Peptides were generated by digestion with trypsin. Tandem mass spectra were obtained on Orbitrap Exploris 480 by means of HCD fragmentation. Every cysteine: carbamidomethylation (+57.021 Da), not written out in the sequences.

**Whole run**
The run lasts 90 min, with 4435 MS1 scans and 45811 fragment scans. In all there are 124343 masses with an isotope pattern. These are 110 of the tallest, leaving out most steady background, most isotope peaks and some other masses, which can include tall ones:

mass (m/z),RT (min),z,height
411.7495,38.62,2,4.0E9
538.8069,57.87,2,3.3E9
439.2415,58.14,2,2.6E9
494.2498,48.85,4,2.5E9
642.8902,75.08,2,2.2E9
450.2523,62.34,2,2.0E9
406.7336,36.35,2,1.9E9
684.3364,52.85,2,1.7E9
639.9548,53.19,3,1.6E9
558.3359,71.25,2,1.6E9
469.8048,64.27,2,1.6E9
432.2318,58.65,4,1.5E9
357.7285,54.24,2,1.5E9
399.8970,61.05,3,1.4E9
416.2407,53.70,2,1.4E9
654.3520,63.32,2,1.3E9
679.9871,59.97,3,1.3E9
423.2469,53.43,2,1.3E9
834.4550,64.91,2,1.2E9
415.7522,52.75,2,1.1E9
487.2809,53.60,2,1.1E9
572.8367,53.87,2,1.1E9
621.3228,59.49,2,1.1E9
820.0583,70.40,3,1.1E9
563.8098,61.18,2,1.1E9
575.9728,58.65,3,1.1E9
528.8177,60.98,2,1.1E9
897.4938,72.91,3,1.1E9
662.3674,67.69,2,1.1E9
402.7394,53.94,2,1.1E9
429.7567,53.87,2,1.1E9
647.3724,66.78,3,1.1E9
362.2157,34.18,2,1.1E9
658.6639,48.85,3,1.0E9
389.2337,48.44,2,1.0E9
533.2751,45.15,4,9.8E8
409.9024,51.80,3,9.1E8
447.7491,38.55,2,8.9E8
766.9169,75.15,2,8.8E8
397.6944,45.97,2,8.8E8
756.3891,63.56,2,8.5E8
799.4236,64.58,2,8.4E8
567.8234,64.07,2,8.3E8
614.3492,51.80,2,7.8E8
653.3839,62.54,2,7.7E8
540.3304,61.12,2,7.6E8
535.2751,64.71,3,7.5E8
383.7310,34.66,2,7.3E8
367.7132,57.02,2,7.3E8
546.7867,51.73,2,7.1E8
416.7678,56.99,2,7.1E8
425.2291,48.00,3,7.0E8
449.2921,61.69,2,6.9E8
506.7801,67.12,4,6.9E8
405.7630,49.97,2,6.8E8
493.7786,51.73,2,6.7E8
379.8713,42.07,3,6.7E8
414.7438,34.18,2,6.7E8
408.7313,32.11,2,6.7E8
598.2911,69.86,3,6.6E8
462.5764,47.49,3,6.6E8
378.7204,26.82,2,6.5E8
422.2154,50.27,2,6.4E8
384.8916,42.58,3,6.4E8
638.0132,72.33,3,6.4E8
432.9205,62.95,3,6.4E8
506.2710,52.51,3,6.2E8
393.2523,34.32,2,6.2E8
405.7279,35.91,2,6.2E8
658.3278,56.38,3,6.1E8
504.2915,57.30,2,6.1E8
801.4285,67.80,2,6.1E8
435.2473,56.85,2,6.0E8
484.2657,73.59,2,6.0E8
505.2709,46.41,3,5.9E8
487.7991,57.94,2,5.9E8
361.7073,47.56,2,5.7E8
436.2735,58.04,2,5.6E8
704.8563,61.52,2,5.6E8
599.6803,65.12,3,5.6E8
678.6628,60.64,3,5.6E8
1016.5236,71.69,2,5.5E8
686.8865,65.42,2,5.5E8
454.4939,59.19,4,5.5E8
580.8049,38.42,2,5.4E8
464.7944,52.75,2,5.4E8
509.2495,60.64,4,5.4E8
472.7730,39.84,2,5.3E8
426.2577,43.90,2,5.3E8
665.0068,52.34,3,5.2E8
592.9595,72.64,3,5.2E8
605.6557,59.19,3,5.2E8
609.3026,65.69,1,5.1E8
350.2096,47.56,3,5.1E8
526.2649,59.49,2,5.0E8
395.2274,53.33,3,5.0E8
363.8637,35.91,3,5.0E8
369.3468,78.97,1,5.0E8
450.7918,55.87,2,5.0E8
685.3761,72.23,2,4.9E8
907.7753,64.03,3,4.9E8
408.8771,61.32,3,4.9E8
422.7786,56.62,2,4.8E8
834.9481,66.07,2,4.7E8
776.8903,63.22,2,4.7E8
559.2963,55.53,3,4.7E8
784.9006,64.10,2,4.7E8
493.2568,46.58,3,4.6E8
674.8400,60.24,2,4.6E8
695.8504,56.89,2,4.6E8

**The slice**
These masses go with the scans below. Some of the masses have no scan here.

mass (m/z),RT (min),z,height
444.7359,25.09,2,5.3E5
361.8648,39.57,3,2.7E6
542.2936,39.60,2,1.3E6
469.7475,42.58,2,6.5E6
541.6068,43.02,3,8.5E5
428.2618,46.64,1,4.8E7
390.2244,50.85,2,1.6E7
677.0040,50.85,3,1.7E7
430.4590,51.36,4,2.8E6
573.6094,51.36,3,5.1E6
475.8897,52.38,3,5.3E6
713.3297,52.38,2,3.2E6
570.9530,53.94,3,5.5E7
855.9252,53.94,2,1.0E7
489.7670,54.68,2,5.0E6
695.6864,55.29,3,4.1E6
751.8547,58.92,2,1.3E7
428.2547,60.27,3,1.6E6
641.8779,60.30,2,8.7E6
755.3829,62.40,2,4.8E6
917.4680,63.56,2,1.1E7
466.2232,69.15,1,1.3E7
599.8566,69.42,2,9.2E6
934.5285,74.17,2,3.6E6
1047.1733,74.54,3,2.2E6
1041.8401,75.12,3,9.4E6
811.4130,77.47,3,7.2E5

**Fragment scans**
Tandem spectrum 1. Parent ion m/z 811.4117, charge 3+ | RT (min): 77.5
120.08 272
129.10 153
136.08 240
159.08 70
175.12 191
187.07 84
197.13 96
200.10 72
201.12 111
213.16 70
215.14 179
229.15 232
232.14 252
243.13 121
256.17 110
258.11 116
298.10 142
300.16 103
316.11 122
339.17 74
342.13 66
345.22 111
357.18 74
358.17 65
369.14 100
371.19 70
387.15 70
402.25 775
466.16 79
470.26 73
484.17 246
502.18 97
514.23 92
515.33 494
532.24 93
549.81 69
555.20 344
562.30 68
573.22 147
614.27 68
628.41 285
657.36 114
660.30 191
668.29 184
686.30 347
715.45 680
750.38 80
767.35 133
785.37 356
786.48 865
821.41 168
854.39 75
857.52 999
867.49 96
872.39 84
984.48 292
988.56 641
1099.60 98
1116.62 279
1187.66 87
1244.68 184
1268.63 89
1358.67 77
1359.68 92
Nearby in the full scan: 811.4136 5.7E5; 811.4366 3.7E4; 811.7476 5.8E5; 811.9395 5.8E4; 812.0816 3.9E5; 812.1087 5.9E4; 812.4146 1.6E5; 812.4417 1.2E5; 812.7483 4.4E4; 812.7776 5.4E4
Peptide: EGEADALVSAGSTGAQMAASLLGLGR
Estimated confidence: firm
Assignments:
175.12: y1 +R
232.14: y2 +G
345.22: y3 +L
402.25: y4 +G
515.33: y5 +L
628.41: y6 +L
715.45: y7 +S
786.48: y8 +A
857.52: y9 +A
988.56: y10 +M
1116.62: y11 +Q
1187.66: y12 +A
1244.68: y13 +G
187.07: b2 +EG
316.11: b3 +E
387.15: b4 +A
502.18: b5 +D
573.22: b6 +A
686.30: b7 +L
785.37: b8 +V
872.39: b9 +S
1099.60: y11-NH3
549.81: y11-H2O^2
298.10: b3-H2O
369.14: b4-H2O
484.17: b5-H2O
555.20: b6-H2O
668.29: b7-H2O
767.35: b8-H2O
854.39: b9-H2O
159.08: a2
200.10: AQ internal
201.12: SL internal
213.16: LV internal
258.11: GEA internal
358.17: TGAQ internal
371.19: ADAL internal
Probable second peptide in the scan: LDAGMVLTLPAEGLLAPLPAENVK [z=3] - b3 300.16, b4 357.18, y6 657.36, y8 867.49

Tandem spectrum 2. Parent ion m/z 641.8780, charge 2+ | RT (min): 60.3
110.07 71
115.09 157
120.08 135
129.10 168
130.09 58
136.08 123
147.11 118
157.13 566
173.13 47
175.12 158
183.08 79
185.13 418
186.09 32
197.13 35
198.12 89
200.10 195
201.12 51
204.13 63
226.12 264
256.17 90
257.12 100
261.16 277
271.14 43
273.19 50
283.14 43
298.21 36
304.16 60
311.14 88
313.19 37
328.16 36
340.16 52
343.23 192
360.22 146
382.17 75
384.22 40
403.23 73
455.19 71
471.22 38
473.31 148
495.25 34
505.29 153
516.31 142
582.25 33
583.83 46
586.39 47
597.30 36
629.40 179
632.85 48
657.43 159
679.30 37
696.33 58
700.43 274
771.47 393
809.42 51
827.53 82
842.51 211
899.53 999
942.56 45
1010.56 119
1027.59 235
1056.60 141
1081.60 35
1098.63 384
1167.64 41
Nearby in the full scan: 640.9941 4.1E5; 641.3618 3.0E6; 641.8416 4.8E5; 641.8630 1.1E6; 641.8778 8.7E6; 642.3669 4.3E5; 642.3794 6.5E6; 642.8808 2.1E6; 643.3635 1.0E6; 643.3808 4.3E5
Peptide: AIAQGAAALLVER
Estimated confidence: firm
Assignments:
175.12: y1 +R
304.16: y2 +E
403.23: y3 +V
516.31: y4 +L
629.40: y5 +L
700.43: y6 +A
771.47: y7 +A
842.51: y8 +A
899.53: y9 +G
1027.59: y10 +Q
1098.63: y11 +A
185.13: b2 +AI
256.17: b3 +A
384.22: b4 +Q
1010.56: y10-NH3
505.29: y10-H2O^2
1081.60: y11-NH3
495.25: b6-NH3
157.13: a2
186.09: QG internal
200.10: AQ internal
257.12: AQG internal
271.14: GAAA internal
298.21: ALL internal
313.19: IAQ internal
328.16: AQGA internal

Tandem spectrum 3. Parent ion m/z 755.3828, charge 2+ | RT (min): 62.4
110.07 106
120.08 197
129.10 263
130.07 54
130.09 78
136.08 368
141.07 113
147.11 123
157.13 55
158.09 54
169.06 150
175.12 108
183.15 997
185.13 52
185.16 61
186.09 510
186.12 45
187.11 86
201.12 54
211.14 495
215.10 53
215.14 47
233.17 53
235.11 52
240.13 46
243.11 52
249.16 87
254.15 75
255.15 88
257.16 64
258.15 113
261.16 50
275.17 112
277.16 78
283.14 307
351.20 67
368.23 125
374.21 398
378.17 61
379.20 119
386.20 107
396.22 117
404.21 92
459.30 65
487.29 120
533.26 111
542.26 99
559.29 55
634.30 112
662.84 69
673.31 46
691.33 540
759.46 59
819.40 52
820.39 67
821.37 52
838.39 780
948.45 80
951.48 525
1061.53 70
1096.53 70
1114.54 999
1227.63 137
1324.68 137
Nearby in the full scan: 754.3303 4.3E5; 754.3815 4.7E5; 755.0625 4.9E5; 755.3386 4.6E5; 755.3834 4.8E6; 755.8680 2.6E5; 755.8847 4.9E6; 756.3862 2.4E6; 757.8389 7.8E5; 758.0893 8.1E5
Peptide: ANPIYLFGTEEQK
Estimated confidence: firm
Assignments:
147.11: y1 +K
275.17: y2 +Q
404.21: y3 +E
533.26: y4 +E
634.30: y5 +T
691.33: y6 +G
838.39: y7 +F
951.48: y8 +L
1114.54: y9 +Y
1227.63: y10 +I
1324.68: y11 +P
662.84: y11^2
186.09: b2 +AN
283.14: b3 +P
396.22: b4 +I
559.29: b5 +Y
129.10: y1-H2O
130.09: y1-NH3
257.16: y2-H2O
258.15: y2-NH3
386.20: y3-H2O
673.31: y6-H2O
820.39: y7-H2O
821.37: y7-NH3
1096.53: y9-H2O
169.06: b2-NH3
379.20: b4-NH3
542.26: b5-NH3
158.09: a2
255.15: a3
368.23: a4
183.15: PI-CO internal
211.14: PI internal
233.17: LF-CO internal
249.16: IY-CO internal
261.16: LF internal
277.16: IY internal
374.21: PIY internal
487.29: PIYL internal
120.08: immonium F
136.08: immonium Y

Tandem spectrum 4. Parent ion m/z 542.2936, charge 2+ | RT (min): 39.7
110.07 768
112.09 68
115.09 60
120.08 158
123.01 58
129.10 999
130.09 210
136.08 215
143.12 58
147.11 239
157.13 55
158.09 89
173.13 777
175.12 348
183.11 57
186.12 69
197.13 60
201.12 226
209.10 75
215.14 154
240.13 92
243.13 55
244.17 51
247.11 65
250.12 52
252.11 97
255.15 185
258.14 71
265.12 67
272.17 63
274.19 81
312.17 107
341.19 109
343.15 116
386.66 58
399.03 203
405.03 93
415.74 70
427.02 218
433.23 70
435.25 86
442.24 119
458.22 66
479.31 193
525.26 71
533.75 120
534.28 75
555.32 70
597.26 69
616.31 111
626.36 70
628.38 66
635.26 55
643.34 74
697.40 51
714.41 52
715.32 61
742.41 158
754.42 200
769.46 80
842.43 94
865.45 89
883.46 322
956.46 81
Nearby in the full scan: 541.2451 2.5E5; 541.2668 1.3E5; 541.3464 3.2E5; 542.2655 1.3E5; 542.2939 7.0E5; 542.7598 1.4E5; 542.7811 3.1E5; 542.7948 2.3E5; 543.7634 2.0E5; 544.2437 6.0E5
Peptide: SIEGAALTHGK
Estimated confidence: firm
Assignments:
147.11: y1 +K
341.19: y3 +HG
442.24: y4 +T
555.32: y5 +L
626.36: y6 +A
697.40: y7 +A
754.42: y8 +G
883.46: y9 +E
201.12: b2 +SI
458.22: b5 +EGA
129.10: y1-H2O
130.09: y1-NH3
186.12: y2-H2O
865.45: y9-H2O
433.23: y9-H2O^2
183.11: b2-H2O
173.13: a2
110.07: immonium H

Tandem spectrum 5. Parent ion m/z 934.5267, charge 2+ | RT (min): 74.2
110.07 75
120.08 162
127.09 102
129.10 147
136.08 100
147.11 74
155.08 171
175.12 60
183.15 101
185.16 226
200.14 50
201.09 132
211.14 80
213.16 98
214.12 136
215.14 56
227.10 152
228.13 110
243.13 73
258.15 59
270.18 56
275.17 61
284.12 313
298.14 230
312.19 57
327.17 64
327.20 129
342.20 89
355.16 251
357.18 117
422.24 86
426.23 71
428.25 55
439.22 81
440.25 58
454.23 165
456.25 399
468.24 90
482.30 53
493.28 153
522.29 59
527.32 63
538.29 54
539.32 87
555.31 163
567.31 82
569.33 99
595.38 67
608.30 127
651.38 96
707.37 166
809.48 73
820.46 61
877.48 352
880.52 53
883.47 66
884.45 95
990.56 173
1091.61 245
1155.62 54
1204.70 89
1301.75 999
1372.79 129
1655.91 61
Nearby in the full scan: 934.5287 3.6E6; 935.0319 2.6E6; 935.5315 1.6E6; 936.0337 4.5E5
Peptide: unidentified

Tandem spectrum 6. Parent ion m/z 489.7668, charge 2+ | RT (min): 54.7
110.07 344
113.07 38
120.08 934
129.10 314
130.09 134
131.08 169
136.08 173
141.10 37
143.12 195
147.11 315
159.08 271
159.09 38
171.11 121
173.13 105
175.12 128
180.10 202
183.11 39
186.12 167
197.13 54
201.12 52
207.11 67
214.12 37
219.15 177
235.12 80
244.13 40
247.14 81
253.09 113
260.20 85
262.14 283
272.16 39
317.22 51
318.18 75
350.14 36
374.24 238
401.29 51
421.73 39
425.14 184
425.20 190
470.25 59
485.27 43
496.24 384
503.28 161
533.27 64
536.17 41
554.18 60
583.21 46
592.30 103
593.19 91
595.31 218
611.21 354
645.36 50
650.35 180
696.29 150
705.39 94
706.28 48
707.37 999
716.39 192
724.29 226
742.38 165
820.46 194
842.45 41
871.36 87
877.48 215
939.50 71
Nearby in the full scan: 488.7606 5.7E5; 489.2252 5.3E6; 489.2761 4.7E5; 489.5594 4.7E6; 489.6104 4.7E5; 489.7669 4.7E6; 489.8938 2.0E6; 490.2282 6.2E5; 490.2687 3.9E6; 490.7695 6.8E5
Peptide: TGLGFEGGLK
Estimated confidence: firm
Assignments:
147.11: y1 +K
260.20: y2 +L
317.22: y3 +G
374.24: y4 +G
503.28: y5 +E
650.35: y6 +F
707.37: y7 +G
820.46: y8 +L
877.48: y9 +G
159.08: b2 +TG
272.16: b3 +L
129.10: y1-H2O
130.09: y1-NH3
485.27: y5-H2O
131.08: a2
143.12: GL-CO internal
171.11: GL internal
318.18: LGF internal
120.08: immonium F
Probable second peptide in the scan: HDGDEGLFVAYDK [z=3] - b2 253.09, y2 262.14, b4 425.14, y3 425.20, y4 496.24, b5 554.18, y5 595.31, b6 611.21, b7 724.29, y6 742.38, b8 871.36

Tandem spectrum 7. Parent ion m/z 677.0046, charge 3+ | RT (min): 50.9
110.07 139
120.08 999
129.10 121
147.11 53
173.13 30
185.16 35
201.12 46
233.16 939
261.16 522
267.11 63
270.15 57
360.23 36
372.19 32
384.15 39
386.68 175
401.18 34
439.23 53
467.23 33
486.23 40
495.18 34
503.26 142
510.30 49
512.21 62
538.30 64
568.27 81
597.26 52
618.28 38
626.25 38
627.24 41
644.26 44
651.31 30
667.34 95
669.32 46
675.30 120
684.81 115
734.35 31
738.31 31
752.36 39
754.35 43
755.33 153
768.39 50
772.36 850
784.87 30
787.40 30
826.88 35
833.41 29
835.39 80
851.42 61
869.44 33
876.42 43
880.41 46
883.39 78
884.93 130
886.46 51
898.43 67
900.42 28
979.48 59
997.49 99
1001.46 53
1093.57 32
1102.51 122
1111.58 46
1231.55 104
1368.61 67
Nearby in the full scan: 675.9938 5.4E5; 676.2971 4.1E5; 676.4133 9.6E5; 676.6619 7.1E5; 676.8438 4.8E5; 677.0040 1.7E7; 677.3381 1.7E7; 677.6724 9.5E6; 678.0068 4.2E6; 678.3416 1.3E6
Peptide: FLVTSIHETTQPGDNQNK
Estimated confidence: firm
Assignments:
147.11: y1 +K
503.26: y4 +NQN
618.28: y5 +D
675.30: y6 +G
772.36: y7 +P
386.68: y7^2
900.42: y8 +Q
1001.46: y9 +T
1102.51: y10 +T
1231.55: y11 +E
1368.61: y12 +H
684.81: y12^2
784.87: y14^2 +SI
835.39: y15^2 +T
261.16: b2 +FL
360.23: b3 +V
884.93: b16^2
129.10: y1-H2O
372.19: y3-NH3
486.23: y4-NH3
754.35: y7-H2O
755.33: y7-NH3
883.39: y8-NH3
826.88: y15-NH3^2
1111.58: b10-H2O
876.42: b16-NH3^2
233.16: a2
173.13: VT-CO internal
201.12: VT internal
267.11: HE internal
384.15: PGDN internal
439.23: TSIH internal
467.23: SIHE internal
512.21: PGDNQ internal
626.25: PGDNQN internal
110.07: immonium H
120.08: immonium F

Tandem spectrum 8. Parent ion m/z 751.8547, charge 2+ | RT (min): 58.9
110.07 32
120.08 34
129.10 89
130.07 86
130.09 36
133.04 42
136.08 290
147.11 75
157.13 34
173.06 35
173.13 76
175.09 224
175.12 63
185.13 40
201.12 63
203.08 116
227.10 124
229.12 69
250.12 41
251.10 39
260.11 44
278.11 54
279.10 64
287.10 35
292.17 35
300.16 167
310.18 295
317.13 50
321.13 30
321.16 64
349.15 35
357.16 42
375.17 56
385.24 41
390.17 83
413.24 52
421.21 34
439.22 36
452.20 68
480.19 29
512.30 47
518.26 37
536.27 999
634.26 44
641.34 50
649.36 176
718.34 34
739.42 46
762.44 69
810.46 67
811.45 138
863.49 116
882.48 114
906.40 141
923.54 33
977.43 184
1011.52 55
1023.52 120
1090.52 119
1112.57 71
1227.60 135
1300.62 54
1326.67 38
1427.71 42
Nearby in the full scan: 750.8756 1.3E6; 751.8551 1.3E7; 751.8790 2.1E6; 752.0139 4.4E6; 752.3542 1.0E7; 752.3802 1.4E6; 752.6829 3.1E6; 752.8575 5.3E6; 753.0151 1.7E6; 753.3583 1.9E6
Peptide: MAGGYCTIIPEYK
Estimated confidence: firm
Assignments:
147.11: y1 +K
310.18: y2 +Y
439.22: y3 +E
536.27: y4 +P
649.36: y5 +I
762.44: y6 +I
863.49: y7 +T
1023.52: y8 +C
1300.62: y11 +GGY
203.08: b2 +MA
260.11: b3 +G
317.13: b4 +G
480.19: b5 +Y
129.10: y1-H2O
130.09: y1-NH3
292.17: y2-H2O
421.21: y3-H2O
518.26: y4-H2O
175.09: a2
452.20: a5
227.10: PE internal
278.11: GGY internal
349.15: AGGY internal
357.16: CTI-H2O internal
375.17: CTI internal
390.17: PEY internal
133.04: immonium C(cam)
136.08: immonium Y

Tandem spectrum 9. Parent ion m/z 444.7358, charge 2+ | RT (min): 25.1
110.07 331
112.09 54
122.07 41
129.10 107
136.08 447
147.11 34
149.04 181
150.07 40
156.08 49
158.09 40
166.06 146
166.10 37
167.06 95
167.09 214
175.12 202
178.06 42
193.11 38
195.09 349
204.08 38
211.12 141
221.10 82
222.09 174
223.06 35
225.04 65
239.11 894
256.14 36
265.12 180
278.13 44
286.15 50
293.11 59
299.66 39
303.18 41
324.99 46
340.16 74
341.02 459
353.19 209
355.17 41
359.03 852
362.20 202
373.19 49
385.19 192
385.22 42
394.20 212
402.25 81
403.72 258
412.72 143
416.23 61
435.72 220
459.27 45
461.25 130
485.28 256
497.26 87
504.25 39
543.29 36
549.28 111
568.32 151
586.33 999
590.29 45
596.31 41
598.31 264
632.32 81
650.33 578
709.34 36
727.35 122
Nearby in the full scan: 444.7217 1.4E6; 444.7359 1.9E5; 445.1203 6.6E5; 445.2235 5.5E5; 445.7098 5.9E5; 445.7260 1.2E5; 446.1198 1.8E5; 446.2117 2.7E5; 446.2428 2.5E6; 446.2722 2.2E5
Peptide: RIDNTNR
Estimated confidence: fair
Assignments:
175.12: y1 +R
504.25: y4 +NTN
385.22: b3 +RID
158.09: y1-NH3
112.09: immonium R-NH3
Probable second peptide in the scan: THTM[+15.9949]VQR [z=2] - b2 239.11, y2 303.18, b3 340.16, y3 402.25, y4 549.28, y5 650.33

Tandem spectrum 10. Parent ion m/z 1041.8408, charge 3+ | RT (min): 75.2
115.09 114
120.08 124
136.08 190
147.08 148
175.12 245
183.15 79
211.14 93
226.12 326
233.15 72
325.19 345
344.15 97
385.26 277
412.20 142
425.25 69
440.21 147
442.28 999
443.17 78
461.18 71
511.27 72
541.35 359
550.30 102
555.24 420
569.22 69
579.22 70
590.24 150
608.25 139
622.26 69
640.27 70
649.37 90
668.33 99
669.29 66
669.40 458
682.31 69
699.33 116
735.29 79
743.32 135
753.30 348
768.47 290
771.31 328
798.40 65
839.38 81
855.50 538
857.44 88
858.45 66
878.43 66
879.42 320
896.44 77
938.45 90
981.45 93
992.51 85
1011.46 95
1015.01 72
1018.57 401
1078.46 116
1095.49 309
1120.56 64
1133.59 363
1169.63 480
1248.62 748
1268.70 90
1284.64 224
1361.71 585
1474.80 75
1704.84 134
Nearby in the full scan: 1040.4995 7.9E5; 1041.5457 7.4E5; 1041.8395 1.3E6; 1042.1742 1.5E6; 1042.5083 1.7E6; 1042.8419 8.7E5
Peptide: MGGSGAFYPLNPQVDDILDDYSVQVGPIR
Estimated confidence: firm
Assignments:
175.12: y1 +R
385.26: y3 +PI
442.28: y4 +G
541.35: y5 +V
669.40: y6 +Q
768.47: y7 +V
855.50: y8 +S
1018.57: y9 +Y
1133.59: y10 +D
1248.62: y11 +D
1361.71: y12 +L
1474.80: y13 +I
1704.84: y15 +DD
1015.01: y18^2 +PQV
461.18: b6
608.25: b7 +F
771.31: b8 +Y
981.45: b10 +PL
1095.49: b11 +N
425.25: y4-NH3
443.17: b6-H2O
590.24: b7-H2O
753.30: b8-H2O
1078.46: b11-NH3
743.32: a8
183.15: PL-CO internal
211.14: PL internal
226.12: PQ internal
325.19: PLN internal
344.15: DDI internal
440.21: PQVD internal
550.30: PLNPQ internal
555.24: PQVDD internal
649.37: PLNPQV internal
120.08: immonium F
136.08: immonium Y

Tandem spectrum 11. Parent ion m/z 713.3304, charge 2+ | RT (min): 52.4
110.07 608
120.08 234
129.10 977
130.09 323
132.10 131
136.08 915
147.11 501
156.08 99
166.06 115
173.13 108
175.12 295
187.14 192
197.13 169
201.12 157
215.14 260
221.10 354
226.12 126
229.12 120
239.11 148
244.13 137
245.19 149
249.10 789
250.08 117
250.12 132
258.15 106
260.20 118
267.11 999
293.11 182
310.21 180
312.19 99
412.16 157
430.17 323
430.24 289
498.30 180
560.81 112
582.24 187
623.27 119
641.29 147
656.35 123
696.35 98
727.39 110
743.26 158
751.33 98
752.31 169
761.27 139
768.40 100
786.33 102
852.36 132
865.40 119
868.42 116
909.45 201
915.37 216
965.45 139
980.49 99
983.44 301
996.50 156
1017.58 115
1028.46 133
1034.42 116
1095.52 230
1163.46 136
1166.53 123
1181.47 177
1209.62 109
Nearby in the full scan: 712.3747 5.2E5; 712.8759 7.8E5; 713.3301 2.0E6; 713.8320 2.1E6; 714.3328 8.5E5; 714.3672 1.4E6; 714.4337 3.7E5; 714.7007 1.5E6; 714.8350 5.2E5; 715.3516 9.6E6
Peptide: EHYSEDKYEIL
Estimated confidence: firm
Assignments:
132.10: y1 +L
245.19: y2 +I
909.45: y7
996.50: y8 +S
267.11: b2 +EH
430.17: b3 +Y
761.27: b6 +SED
1181.47: b9 +KYE
249.10: b2-H2O
412.16: b3-H2O
743.26: b6-H2O
1034.42: b8-H2O
1163.46: b9-H2O
582.24: b9-H2O^2
239.11: a2
110.07: immonium H
136.08: immonium Y

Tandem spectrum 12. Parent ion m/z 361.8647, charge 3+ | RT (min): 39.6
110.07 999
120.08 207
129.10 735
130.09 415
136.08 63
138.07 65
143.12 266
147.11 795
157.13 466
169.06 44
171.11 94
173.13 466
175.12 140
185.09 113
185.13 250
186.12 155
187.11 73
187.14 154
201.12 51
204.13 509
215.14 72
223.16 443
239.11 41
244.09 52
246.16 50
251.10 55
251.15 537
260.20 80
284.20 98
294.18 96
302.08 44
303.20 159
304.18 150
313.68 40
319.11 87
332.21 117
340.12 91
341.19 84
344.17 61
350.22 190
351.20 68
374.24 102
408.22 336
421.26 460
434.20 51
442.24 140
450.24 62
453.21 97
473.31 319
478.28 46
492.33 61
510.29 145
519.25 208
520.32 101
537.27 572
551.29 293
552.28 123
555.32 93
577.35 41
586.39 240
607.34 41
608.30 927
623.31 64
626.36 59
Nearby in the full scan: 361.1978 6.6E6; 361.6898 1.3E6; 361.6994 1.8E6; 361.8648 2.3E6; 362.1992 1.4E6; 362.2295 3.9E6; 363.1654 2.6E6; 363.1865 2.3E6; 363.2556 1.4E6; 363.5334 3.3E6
The same neutral mass as scan 4, in a different charge state and at about the same time. Recurring here: scan 4's b2, y1, y3, y4, y5 and y6.
Peptide: SIEGAALTHGK
Estimated confidence: firm
Assignments:
147.11: y1 +K
204.13: y2 +G
341.19: y3 +H
442.24: y4 +T
555.32: y5 +L
626.36: y6 +A
313.68: y6^2
201.12: b2 +SI
129.10: y1-H2O
130.09: y1-NH3
186.12: y2-H2O
187.11: y2-NH3
173.13: a2
110.07: immonium H

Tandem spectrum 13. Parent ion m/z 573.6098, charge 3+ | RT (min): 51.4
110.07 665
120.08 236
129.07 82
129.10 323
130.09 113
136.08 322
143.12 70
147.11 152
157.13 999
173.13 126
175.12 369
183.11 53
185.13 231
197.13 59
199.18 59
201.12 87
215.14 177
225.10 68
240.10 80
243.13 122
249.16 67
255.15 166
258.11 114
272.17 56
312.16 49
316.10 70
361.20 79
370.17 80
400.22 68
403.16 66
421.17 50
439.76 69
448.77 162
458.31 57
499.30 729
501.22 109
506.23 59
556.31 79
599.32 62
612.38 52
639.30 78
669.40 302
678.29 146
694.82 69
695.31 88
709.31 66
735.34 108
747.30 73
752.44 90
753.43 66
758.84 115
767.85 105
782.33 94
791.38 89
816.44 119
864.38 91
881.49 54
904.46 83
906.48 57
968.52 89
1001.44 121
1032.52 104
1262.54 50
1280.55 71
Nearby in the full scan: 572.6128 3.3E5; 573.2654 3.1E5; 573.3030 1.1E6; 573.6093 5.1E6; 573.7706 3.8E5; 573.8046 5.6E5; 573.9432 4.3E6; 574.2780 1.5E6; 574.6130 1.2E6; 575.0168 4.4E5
Peptide: AIEQYLHEHEVDHV
Estimated confidence: firm
Assignments:
255.15: y2 +HV
370.17: y3 +D
735.34: y6 +HEV
864.38: y7 +E
1001.44: y8 +H
501.22: y8^2
639.30: y10^2 +YL
767.85: y12^2 +EQ
185.13: b2 +AI
694.82: y11-NH3^2
758.84: y12-H2O^2
157.13: a2
403.16: EQY-H2O internal
421.17: EQY internal
110.07: immonium H
136.08: immonium Y
695.31: y11-NH3^2 M+1

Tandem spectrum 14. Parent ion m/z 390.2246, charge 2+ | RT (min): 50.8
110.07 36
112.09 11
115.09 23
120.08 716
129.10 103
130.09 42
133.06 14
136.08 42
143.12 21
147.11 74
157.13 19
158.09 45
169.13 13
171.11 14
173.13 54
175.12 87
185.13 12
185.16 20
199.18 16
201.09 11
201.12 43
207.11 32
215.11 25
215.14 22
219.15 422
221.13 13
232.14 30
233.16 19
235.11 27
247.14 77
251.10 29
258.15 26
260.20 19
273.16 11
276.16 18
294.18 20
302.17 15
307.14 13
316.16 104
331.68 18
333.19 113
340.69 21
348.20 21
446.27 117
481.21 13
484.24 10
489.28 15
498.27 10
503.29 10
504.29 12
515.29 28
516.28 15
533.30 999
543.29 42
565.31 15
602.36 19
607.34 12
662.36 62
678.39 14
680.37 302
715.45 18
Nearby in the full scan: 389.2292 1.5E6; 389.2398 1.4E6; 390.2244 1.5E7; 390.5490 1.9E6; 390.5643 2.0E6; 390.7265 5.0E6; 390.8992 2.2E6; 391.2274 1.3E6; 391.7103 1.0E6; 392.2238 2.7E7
Peptide: VFSITGR
Estimated confidence: firm
Assignments:
175.12: y1 +R
232.14: y2 +G
333.19: y3 +T
446.27: y4 +I
533.30: y5 +S
680.37: y6 +F
340.69: y6^2
247.14: b2 +VF
158.09: y1-NH3
215.11: y2-NH3
515.29: y5-H2O
516.28: y5-NH3
662.36: y6-H2O
331.68: y6-H2O^2
316.16: b3-H2O
219.15: a2
173.13: SI-CO internal
201.12: SI internal
207.11: FS-CO internal
215.14: IT internal
235.11: FS internal
302.17: SIT internal
112.09: immonium R-NH3
120.08: immonium F

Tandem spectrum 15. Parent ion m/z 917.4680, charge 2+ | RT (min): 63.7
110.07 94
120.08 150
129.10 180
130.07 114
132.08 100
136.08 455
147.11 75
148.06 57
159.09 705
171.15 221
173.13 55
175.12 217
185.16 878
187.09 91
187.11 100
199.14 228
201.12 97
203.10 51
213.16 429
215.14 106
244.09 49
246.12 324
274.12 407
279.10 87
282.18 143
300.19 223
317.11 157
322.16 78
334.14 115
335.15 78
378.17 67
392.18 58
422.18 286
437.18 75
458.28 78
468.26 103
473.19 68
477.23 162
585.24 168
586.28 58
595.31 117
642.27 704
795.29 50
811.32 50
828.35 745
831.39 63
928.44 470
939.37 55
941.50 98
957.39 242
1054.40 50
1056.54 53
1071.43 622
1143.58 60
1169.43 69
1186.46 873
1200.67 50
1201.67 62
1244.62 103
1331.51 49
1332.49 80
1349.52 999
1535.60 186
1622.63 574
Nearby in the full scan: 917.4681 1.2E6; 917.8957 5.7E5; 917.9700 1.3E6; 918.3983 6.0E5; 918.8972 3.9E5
Peptide: VVYDITSKPPGTIEWE
Estimated confidence: firm
Assignments:
148.06: y1 +E
334.14: y2 +W
831.39: y7
928.44: y8 +P
1056.54: y9 +K
1143.58: y10 +S
1244.62: y11 +T
199.14: b2 +VV
477.23: b4 +YD
171.15: a2
136.08: immonium Y
159.09: immonium W
Probable second peptide in the scan: VISWYDNEWGYSCR [z=2] - y1 175.12, b2 213.16, b3 300.19, y2 335.15, y3 422.18, y4 585.24, y5 642.27, y6 828.35, y7 957.39, y8 1071.43, y9 1186.46, y10 1349.52, y11 1535.60, y12 1622.63

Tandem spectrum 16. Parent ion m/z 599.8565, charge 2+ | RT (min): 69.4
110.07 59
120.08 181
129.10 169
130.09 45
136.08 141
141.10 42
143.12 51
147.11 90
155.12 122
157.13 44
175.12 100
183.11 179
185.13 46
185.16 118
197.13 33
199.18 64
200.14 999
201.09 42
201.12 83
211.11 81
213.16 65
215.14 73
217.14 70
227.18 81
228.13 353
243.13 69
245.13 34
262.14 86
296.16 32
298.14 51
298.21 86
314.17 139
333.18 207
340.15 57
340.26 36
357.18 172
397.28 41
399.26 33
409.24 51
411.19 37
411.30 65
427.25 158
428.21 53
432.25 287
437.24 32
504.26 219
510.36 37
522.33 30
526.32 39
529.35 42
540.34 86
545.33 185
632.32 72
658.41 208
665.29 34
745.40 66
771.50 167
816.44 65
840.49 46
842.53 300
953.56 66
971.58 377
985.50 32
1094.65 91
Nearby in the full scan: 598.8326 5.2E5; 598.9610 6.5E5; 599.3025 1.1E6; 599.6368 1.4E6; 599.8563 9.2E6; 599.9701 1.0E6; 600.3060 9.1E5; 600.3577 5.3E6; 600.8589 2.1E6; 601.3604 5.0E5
Peptide: NLEALLIVADK
Estimated confidence: firm
Assignments:
147.11: y1 +K
262.14: y2 +D
333.18: y3 +A
432.25: y4 +V
545.33: y5 +I
658.41: y6 +L
771.50: y7 +L
842.53: y8 +A
971.58: y9 +E
228.13: b2 +NL
357.18: b3 +E
428.21: b4 +A
129.10: y1-H2O
130.09: y1-NH3
953.56: y9-H2O
211.11: b2-NH3
340.15: b3-NH3
411.19: b4-NH3
200.14: a2
157.13: AL-CO internal
185.13: AL internal
185.16: IV-CO internal
199.18: LL-CO internal
201.09: EA internal
213.16: IV internal
215.14: LE-CO internal
227.18: LL internal
243.13: LE internal
296.16: LEA-H2O internal
298.21: ALL internal
314.17: LEA internal
340.26: LLI internal
397.28: LIVA internal
411.30: ALLI internal
427.25: LEAL internal

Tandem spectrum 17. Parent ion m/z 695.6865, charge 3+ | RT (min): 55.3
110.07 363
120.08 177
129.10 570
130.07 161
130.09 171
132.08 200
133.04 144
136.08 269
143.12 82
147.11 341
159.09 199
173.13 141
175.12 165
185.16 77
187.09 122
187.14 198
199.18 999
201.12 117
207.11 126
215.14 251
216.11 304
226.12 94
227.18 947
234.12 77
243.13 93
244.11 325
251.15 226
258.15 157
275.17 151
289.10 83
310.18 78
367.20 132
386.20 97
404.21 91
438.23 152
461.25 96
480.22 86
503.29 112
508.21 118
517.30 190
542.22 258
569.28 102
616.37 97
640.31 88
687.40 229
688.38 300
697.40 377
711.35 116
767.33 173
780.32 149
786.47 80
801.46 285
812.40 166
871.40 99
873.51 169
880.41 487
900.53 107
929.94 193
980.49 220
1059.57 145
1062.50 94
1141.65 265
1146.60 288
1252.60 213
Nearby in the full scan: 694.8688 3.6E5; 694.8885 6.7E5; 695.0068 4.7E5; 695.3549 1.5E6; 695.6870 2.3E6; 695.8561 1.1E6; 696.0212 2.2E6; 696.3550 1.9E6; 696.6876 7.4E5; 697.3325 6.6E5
Peptide: IIVPDSAHGTNPATAAMAGYK
Estimated confidence: firm
Assignments:
147.11: y1 +K
310.18: y2 +Y
367.20: y3 +G
438.23: y4 +A
569.28: y5 +M
640.31: y6 +A
711.35: y7 +A
812.40: y8 +T
980.49: y10 +PA
1252.60: y13 +GTN
880.41: y18^2
929.94: y19^2 +V
227.18: b2 +II
129.10: y1-H2O
130.09: y1-NH3
871.40: y18-H2O^2
199.18: a2
508.21: PDSAH internal
110.07: immonium H
136.08: immonium Y

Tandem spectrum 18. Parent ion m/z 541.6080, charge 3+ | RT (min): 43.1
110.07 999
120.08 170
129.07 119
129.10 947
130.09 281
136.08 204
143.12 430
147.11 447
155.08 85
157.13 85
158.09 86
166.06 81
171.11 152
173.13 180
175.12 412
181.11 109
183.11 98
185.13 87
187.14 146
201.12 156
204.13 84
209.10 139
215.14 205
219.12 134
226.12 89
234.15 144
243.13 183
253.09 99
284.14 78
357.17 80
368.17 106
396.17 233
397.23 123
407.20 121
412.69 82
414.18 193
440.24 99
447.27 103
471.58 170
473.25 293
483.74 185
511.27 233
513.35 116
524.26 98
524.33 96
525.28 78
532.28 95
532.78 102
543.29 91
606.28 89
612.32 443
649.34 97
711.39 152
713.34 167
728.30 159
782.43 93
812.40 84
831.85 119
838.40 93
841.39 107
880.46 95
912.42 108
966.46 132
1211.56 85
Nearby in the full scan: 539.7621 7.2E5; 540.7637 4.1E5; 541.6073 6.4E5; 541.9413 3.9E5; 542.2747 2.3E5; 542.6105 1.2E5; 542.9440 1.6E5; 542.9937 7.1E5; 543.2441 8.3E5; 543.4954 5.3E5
Peptide: TSLHCEIAVTAQHR
Estimated confidence: firm
Assignments:
175.12: y1 +R
440.24: y3 +QH
511.27: y4 +A
612.32: y5 +T
711.39: y6 +V
782.43: y7 +A
728.30: b6
841.39: b7 +I
912.42: b8 +A
158.09: y1-NH3
110.07: immonium H

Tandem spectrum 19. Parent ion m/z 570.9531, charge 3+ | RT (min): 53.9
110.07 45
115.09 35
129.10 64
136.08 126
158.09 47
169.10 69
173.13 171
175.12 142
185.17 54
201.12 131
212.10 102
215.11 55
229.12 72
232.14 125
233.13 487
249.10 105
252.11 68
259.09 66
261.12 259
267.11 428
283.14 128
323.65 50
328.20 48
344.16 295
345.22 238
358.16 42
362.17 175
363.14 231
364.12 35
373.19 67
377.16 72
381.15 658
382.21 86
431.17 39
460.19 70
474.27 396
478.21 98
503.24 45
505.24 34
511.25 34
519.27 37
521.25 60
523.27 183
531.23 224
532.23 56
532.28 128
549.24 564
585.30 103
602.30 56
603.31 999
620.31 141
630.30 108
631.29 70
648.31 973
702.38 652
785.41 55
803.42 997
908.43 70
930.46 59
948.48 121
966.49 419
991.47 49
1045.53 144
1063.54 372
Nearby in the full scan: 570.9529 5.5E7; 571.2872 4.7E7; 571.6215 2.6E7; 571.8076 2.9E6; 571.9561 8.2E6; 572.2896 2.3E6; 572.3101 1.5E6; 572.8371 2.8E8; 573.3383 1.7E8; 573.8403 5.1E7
Peptide: EHNPAVPYTVEEIGR
Estimated confidence: firm
Assignments:
175.12: y1 +R
232.14: y2 +G
345.22: y3 +I
474.27: y4 +E
603.31: y5 +E
702.38: y6 +V
803.42: y7 +T
966.49: y8 +Y
1063.54: y9 +P
532.28: y9^2
267.11: b2 +EH
381.15: b3 +N
478.21: b4 +P
549.24: b5 +A
648.31: b6 +V
373.19: b7^2 +P
908.43: b8 +Y
505.24: b9^2 +T
158.09: y1-NH3
215.11: y2-NH3
328.20: y3-NH3
585.30: y5-H2O
785.41: y7-H2O
948.48: y8-H2O
1045.53: y9-H2O
523.27: y9-H2O^2
249.10: b2-H2O
363.14: b3-H2O
364.12: b3-NH3
460.19: b4-H2O
531.23: b5-H2O
630.30: b6-H2O
991.47: b9-H2O
521.25: a5
620.31: a6
169.10: PA internal
173.13: TV-CO internal
201.12: TV internal
212.10: NP internal
229.12: VE internal
233.13: PY-CO internal
252.11: HN internal
259.09: EE internal
261.12: PY internal
283.14: NPA internal
344.16: PYT-H2O internal
358.16: VEE internal
362.17: PYT internal
382.21: NPAV internal
110.07: immonium H
136.08: immonium Y

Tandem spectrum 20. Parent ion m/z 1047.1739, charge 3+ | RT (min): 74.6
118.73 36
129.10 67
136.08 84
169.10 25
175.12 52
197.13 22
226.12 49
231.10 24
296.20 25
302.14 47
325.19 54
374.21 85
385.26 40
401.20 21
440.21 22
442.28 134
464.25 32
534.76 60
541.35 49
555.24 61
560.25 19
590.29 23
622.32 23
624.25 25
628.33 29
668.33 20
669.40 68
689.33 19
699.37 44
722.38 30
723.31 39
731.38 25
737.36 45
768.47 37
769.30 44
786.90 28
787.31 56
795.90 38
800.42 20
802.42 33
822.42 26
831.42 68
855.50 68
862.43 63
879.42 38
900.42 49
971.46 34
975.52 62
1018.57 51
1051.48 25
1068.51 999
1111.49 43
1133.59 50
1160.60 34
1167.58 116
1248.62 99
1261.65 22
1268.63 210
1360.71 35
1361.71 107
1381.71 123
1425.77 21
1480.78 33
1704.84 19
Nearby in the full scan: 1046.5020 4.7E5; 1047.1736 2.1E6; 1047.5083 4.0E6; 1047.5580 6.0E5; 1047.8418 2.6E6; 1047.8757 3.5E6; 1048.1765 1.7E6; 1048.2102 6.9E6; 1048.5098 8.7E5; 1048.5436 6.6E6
Compared with scan 10, this peptide measures about 16.00 Da heavier. The peaks in common include that scan's y6, y7, y8, y9, y10, y11, y12 and y15. Shifted by that mass: that scan's b7 to 624.25, b8 to 787.31, b11 to 1111.49.
Peptide: M[+15.9949]GGSGAFYPLNPQVDDILDDYSVQVGPIR
Estimated confidence: firm
Assignments:
175.12: y1 +R
385.26: y3 +PI
442.28: y4 +G
541.35: y5 +V
669.40: y6 +Q
768.47: y7 +V
855.50: y8 +S
1018.57: y9 +Y
1133.59: y10 +D
1248.62: y11 +D
1361.71: y12 +L
1704.84: y15 +DDI
624.25: b7
787.31: b8 +Y
1111.49: b11 +PLN
786.90: y14-NH3^2
560.25: b7-CH4SO
723.31: b8-CH4SO
769.30: b8-H2O
325.19: PLN internal
440.21: PQVD internal
555.24: PQVDD internal
136.08: immonium Y
Probable second peptide in the scan: LKADAEAYLGQTVTEAVITVPAYFTDAQR [z=3] - y3 374.21, y5 590.29, b6 628.33, b7 699.37, y6 737.36, b8 862.43, y7 900.42, y8 971.46, b9 975.52, y9 1068.51, b11 1160.60, y10 1167.58, b12 1261.65, y11 1268.63, b13 1360.71, y12 1381.71, y13 1480.78

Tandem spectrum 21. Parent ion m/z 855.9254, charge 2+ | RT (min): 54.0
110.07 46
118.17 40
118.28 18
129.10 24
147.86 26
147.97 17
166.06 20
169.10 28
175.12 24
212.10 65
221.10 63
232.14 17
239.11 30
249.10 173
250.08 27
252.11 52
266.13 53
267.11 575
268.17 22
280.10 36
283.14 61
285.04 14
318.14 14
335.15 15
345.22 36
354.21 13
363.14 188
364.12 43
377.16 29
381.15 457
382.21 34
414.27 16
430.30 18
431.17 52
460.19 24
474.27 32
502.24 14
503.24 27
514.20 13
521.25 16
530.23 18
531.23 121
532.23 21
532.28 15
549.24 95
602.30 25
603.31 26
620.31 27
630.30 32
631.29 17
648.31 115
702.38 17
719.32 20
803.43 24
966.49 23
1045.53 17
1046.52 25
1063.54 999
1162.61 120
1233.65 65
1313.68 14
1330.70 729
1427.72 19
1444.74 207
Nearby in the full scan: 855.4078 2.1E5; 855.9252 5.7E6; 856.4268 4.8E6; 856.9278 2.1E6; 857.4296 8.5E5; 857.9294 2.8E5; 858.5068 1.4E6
The same neutral mass as scan 19, at another charge and at about the same time. The peaks in common include that scan's y3, y4, y5, y6, y7, y8, y9 and y9^2.
Peptide: EHNPAVPYTVEEIGR
Estimated confidence: firm
Assignments:
175.12: y1 +R
232.14: y2 +G
345.22: y3 +I
474.27: y4 +E
603.31: y5 +E
702.38: y6 +V
803.43: y7 +T
966.49: y8 +Y
1063.54: y9 +P
532.28: y9^2
1162.61: y10 +V
1233.65: y11 +A
1330.70: y12 +P
1444.74: y13 +N
267.11: b2 +EH
381.15: b3 +N
549.24: b5 +PA
648.31: b6 +V
1045.53: y9-H2O
1046.52: y9-NH3
1313.68: y12-NH3
1427.72: y13-NH3
249.10: b2-H2O
363.14: b3-H2O
364.12: b3-NH3
460.19: b4-H2O
531.23: b5-H2O
630.30: b6-H2O
631.29: b6-NH3
239.11: a2
521.25: a5
620.31: a6
169.10: PA internal
212.10: NP internal
252.11: HN internal
268.17: PAV internal
283.14: NPA internal
382.21: NPAV internal
719.32: PYTVEE internal
110.07: immonium H

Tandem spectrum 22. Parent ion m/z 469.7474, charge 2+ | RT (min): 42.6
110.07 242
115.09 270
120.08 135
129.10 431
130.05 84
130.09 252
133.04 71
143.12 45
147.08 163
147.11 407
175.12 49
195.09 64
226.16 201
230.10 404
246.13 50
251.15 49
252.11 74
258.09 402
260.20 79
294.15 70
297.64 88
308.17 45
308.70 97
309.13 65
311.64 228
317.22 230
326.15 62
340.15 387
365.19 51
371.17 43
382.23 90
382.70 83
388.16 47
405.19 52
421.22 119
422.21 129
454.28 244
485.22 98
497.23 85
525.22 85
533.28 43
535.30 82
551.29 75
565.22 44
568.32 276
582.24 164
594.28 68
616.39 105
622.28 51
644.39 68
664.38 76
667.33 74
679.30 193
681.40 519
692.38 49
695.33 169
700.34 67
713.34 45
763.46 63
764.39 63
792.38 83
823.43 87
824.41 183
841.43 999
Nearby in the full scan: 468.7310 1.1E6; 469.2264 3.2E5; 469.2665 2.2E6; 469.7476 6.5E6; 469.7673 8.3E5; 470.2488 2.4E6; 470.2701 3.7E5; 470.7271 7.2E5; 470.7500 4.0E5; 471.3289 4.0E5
Peptide: PCINHGLK
Estimated confidence: firm
Assignments:
147.11: y1 +K
260.20: y2 +L
317.22: y3 +G
454.28: y4 +H
568.32: y5 +N
681.40: y6 +I
841.43: y7 +C
421.22: y7^2
258.09: b2 +PC
371.17: b3 +I
485.22: b4 +N
622.28: b5 +H
311.64: b5^2
679.30: b6 +G
340.15: b6^2
792.38: b7 +L
129.10: y1-H2O
130.09: y1-NH3
551.29: y5-NH3
664.38: y6-NH3
824.41: y7-NH3
230.10: a2
594.28: a5
764.39: a7
195.09: HG internal
252.11: NH internal
308.17: HGL internal
309.13: NHG internal
365.19: INH internal
388.16: CIN internal
422.21: INHG internal
525.22: CINH internal
110.07: immonium H
133.04: immonium C(cam)

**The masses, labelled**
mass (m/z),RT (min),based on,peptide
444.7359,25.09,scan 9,RIDNTNR (uncertain)
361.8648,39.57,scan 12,SIEGAALTHGK
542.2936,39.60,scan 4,SIEGAALTHGK
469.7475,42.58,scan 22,PCINHGLK
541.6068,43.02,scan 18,TSLHCEIAVTAQHR
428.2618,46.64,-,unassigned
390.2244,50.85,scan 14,VFSITGR
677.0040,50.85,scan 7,FLVTSIHETTQPGDNQNK
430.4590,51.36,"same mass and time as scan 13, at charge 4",AIEQYLHEHEVDHV
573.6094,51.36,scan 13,AIEQYLHEHEVDHV
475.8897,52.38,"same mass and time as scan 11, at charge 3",EHYSEDKYEIL
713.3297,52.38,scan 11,EHYSEDKYEIL
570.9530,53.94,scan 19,EHNPAVPYTVEEIGR
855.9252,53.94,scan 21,EHNPAVPYTVEEIGR
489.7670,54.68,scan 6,TGLGFEGGLK
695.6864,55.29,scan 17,IIVPDSAHGTNPATAAMAGYK
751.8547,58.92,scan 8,MAGGYCTIIPEYK
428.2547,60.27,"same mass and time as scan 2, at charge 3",AIAQGAAALLVER
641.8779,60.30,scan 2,AIAQGAAALLVER
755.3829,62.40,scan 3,ANPIYLFGTEEQK
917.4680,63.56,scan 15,VVYDITSKPPGTIEWE
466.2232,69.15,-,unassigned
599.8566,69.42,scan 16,NLEALLIVADK
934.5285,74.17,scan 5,unassigned
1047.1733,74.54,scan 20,M[+15.9949]GGSGAFYPLNPQVDDILDDYSVQVGPIR
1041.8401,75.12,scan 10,MGGSGAFYPLNPQVDDILDDYSVQVGPIR
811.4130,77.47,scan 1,EGEADALVSAGSTGAQMAASLLGLGR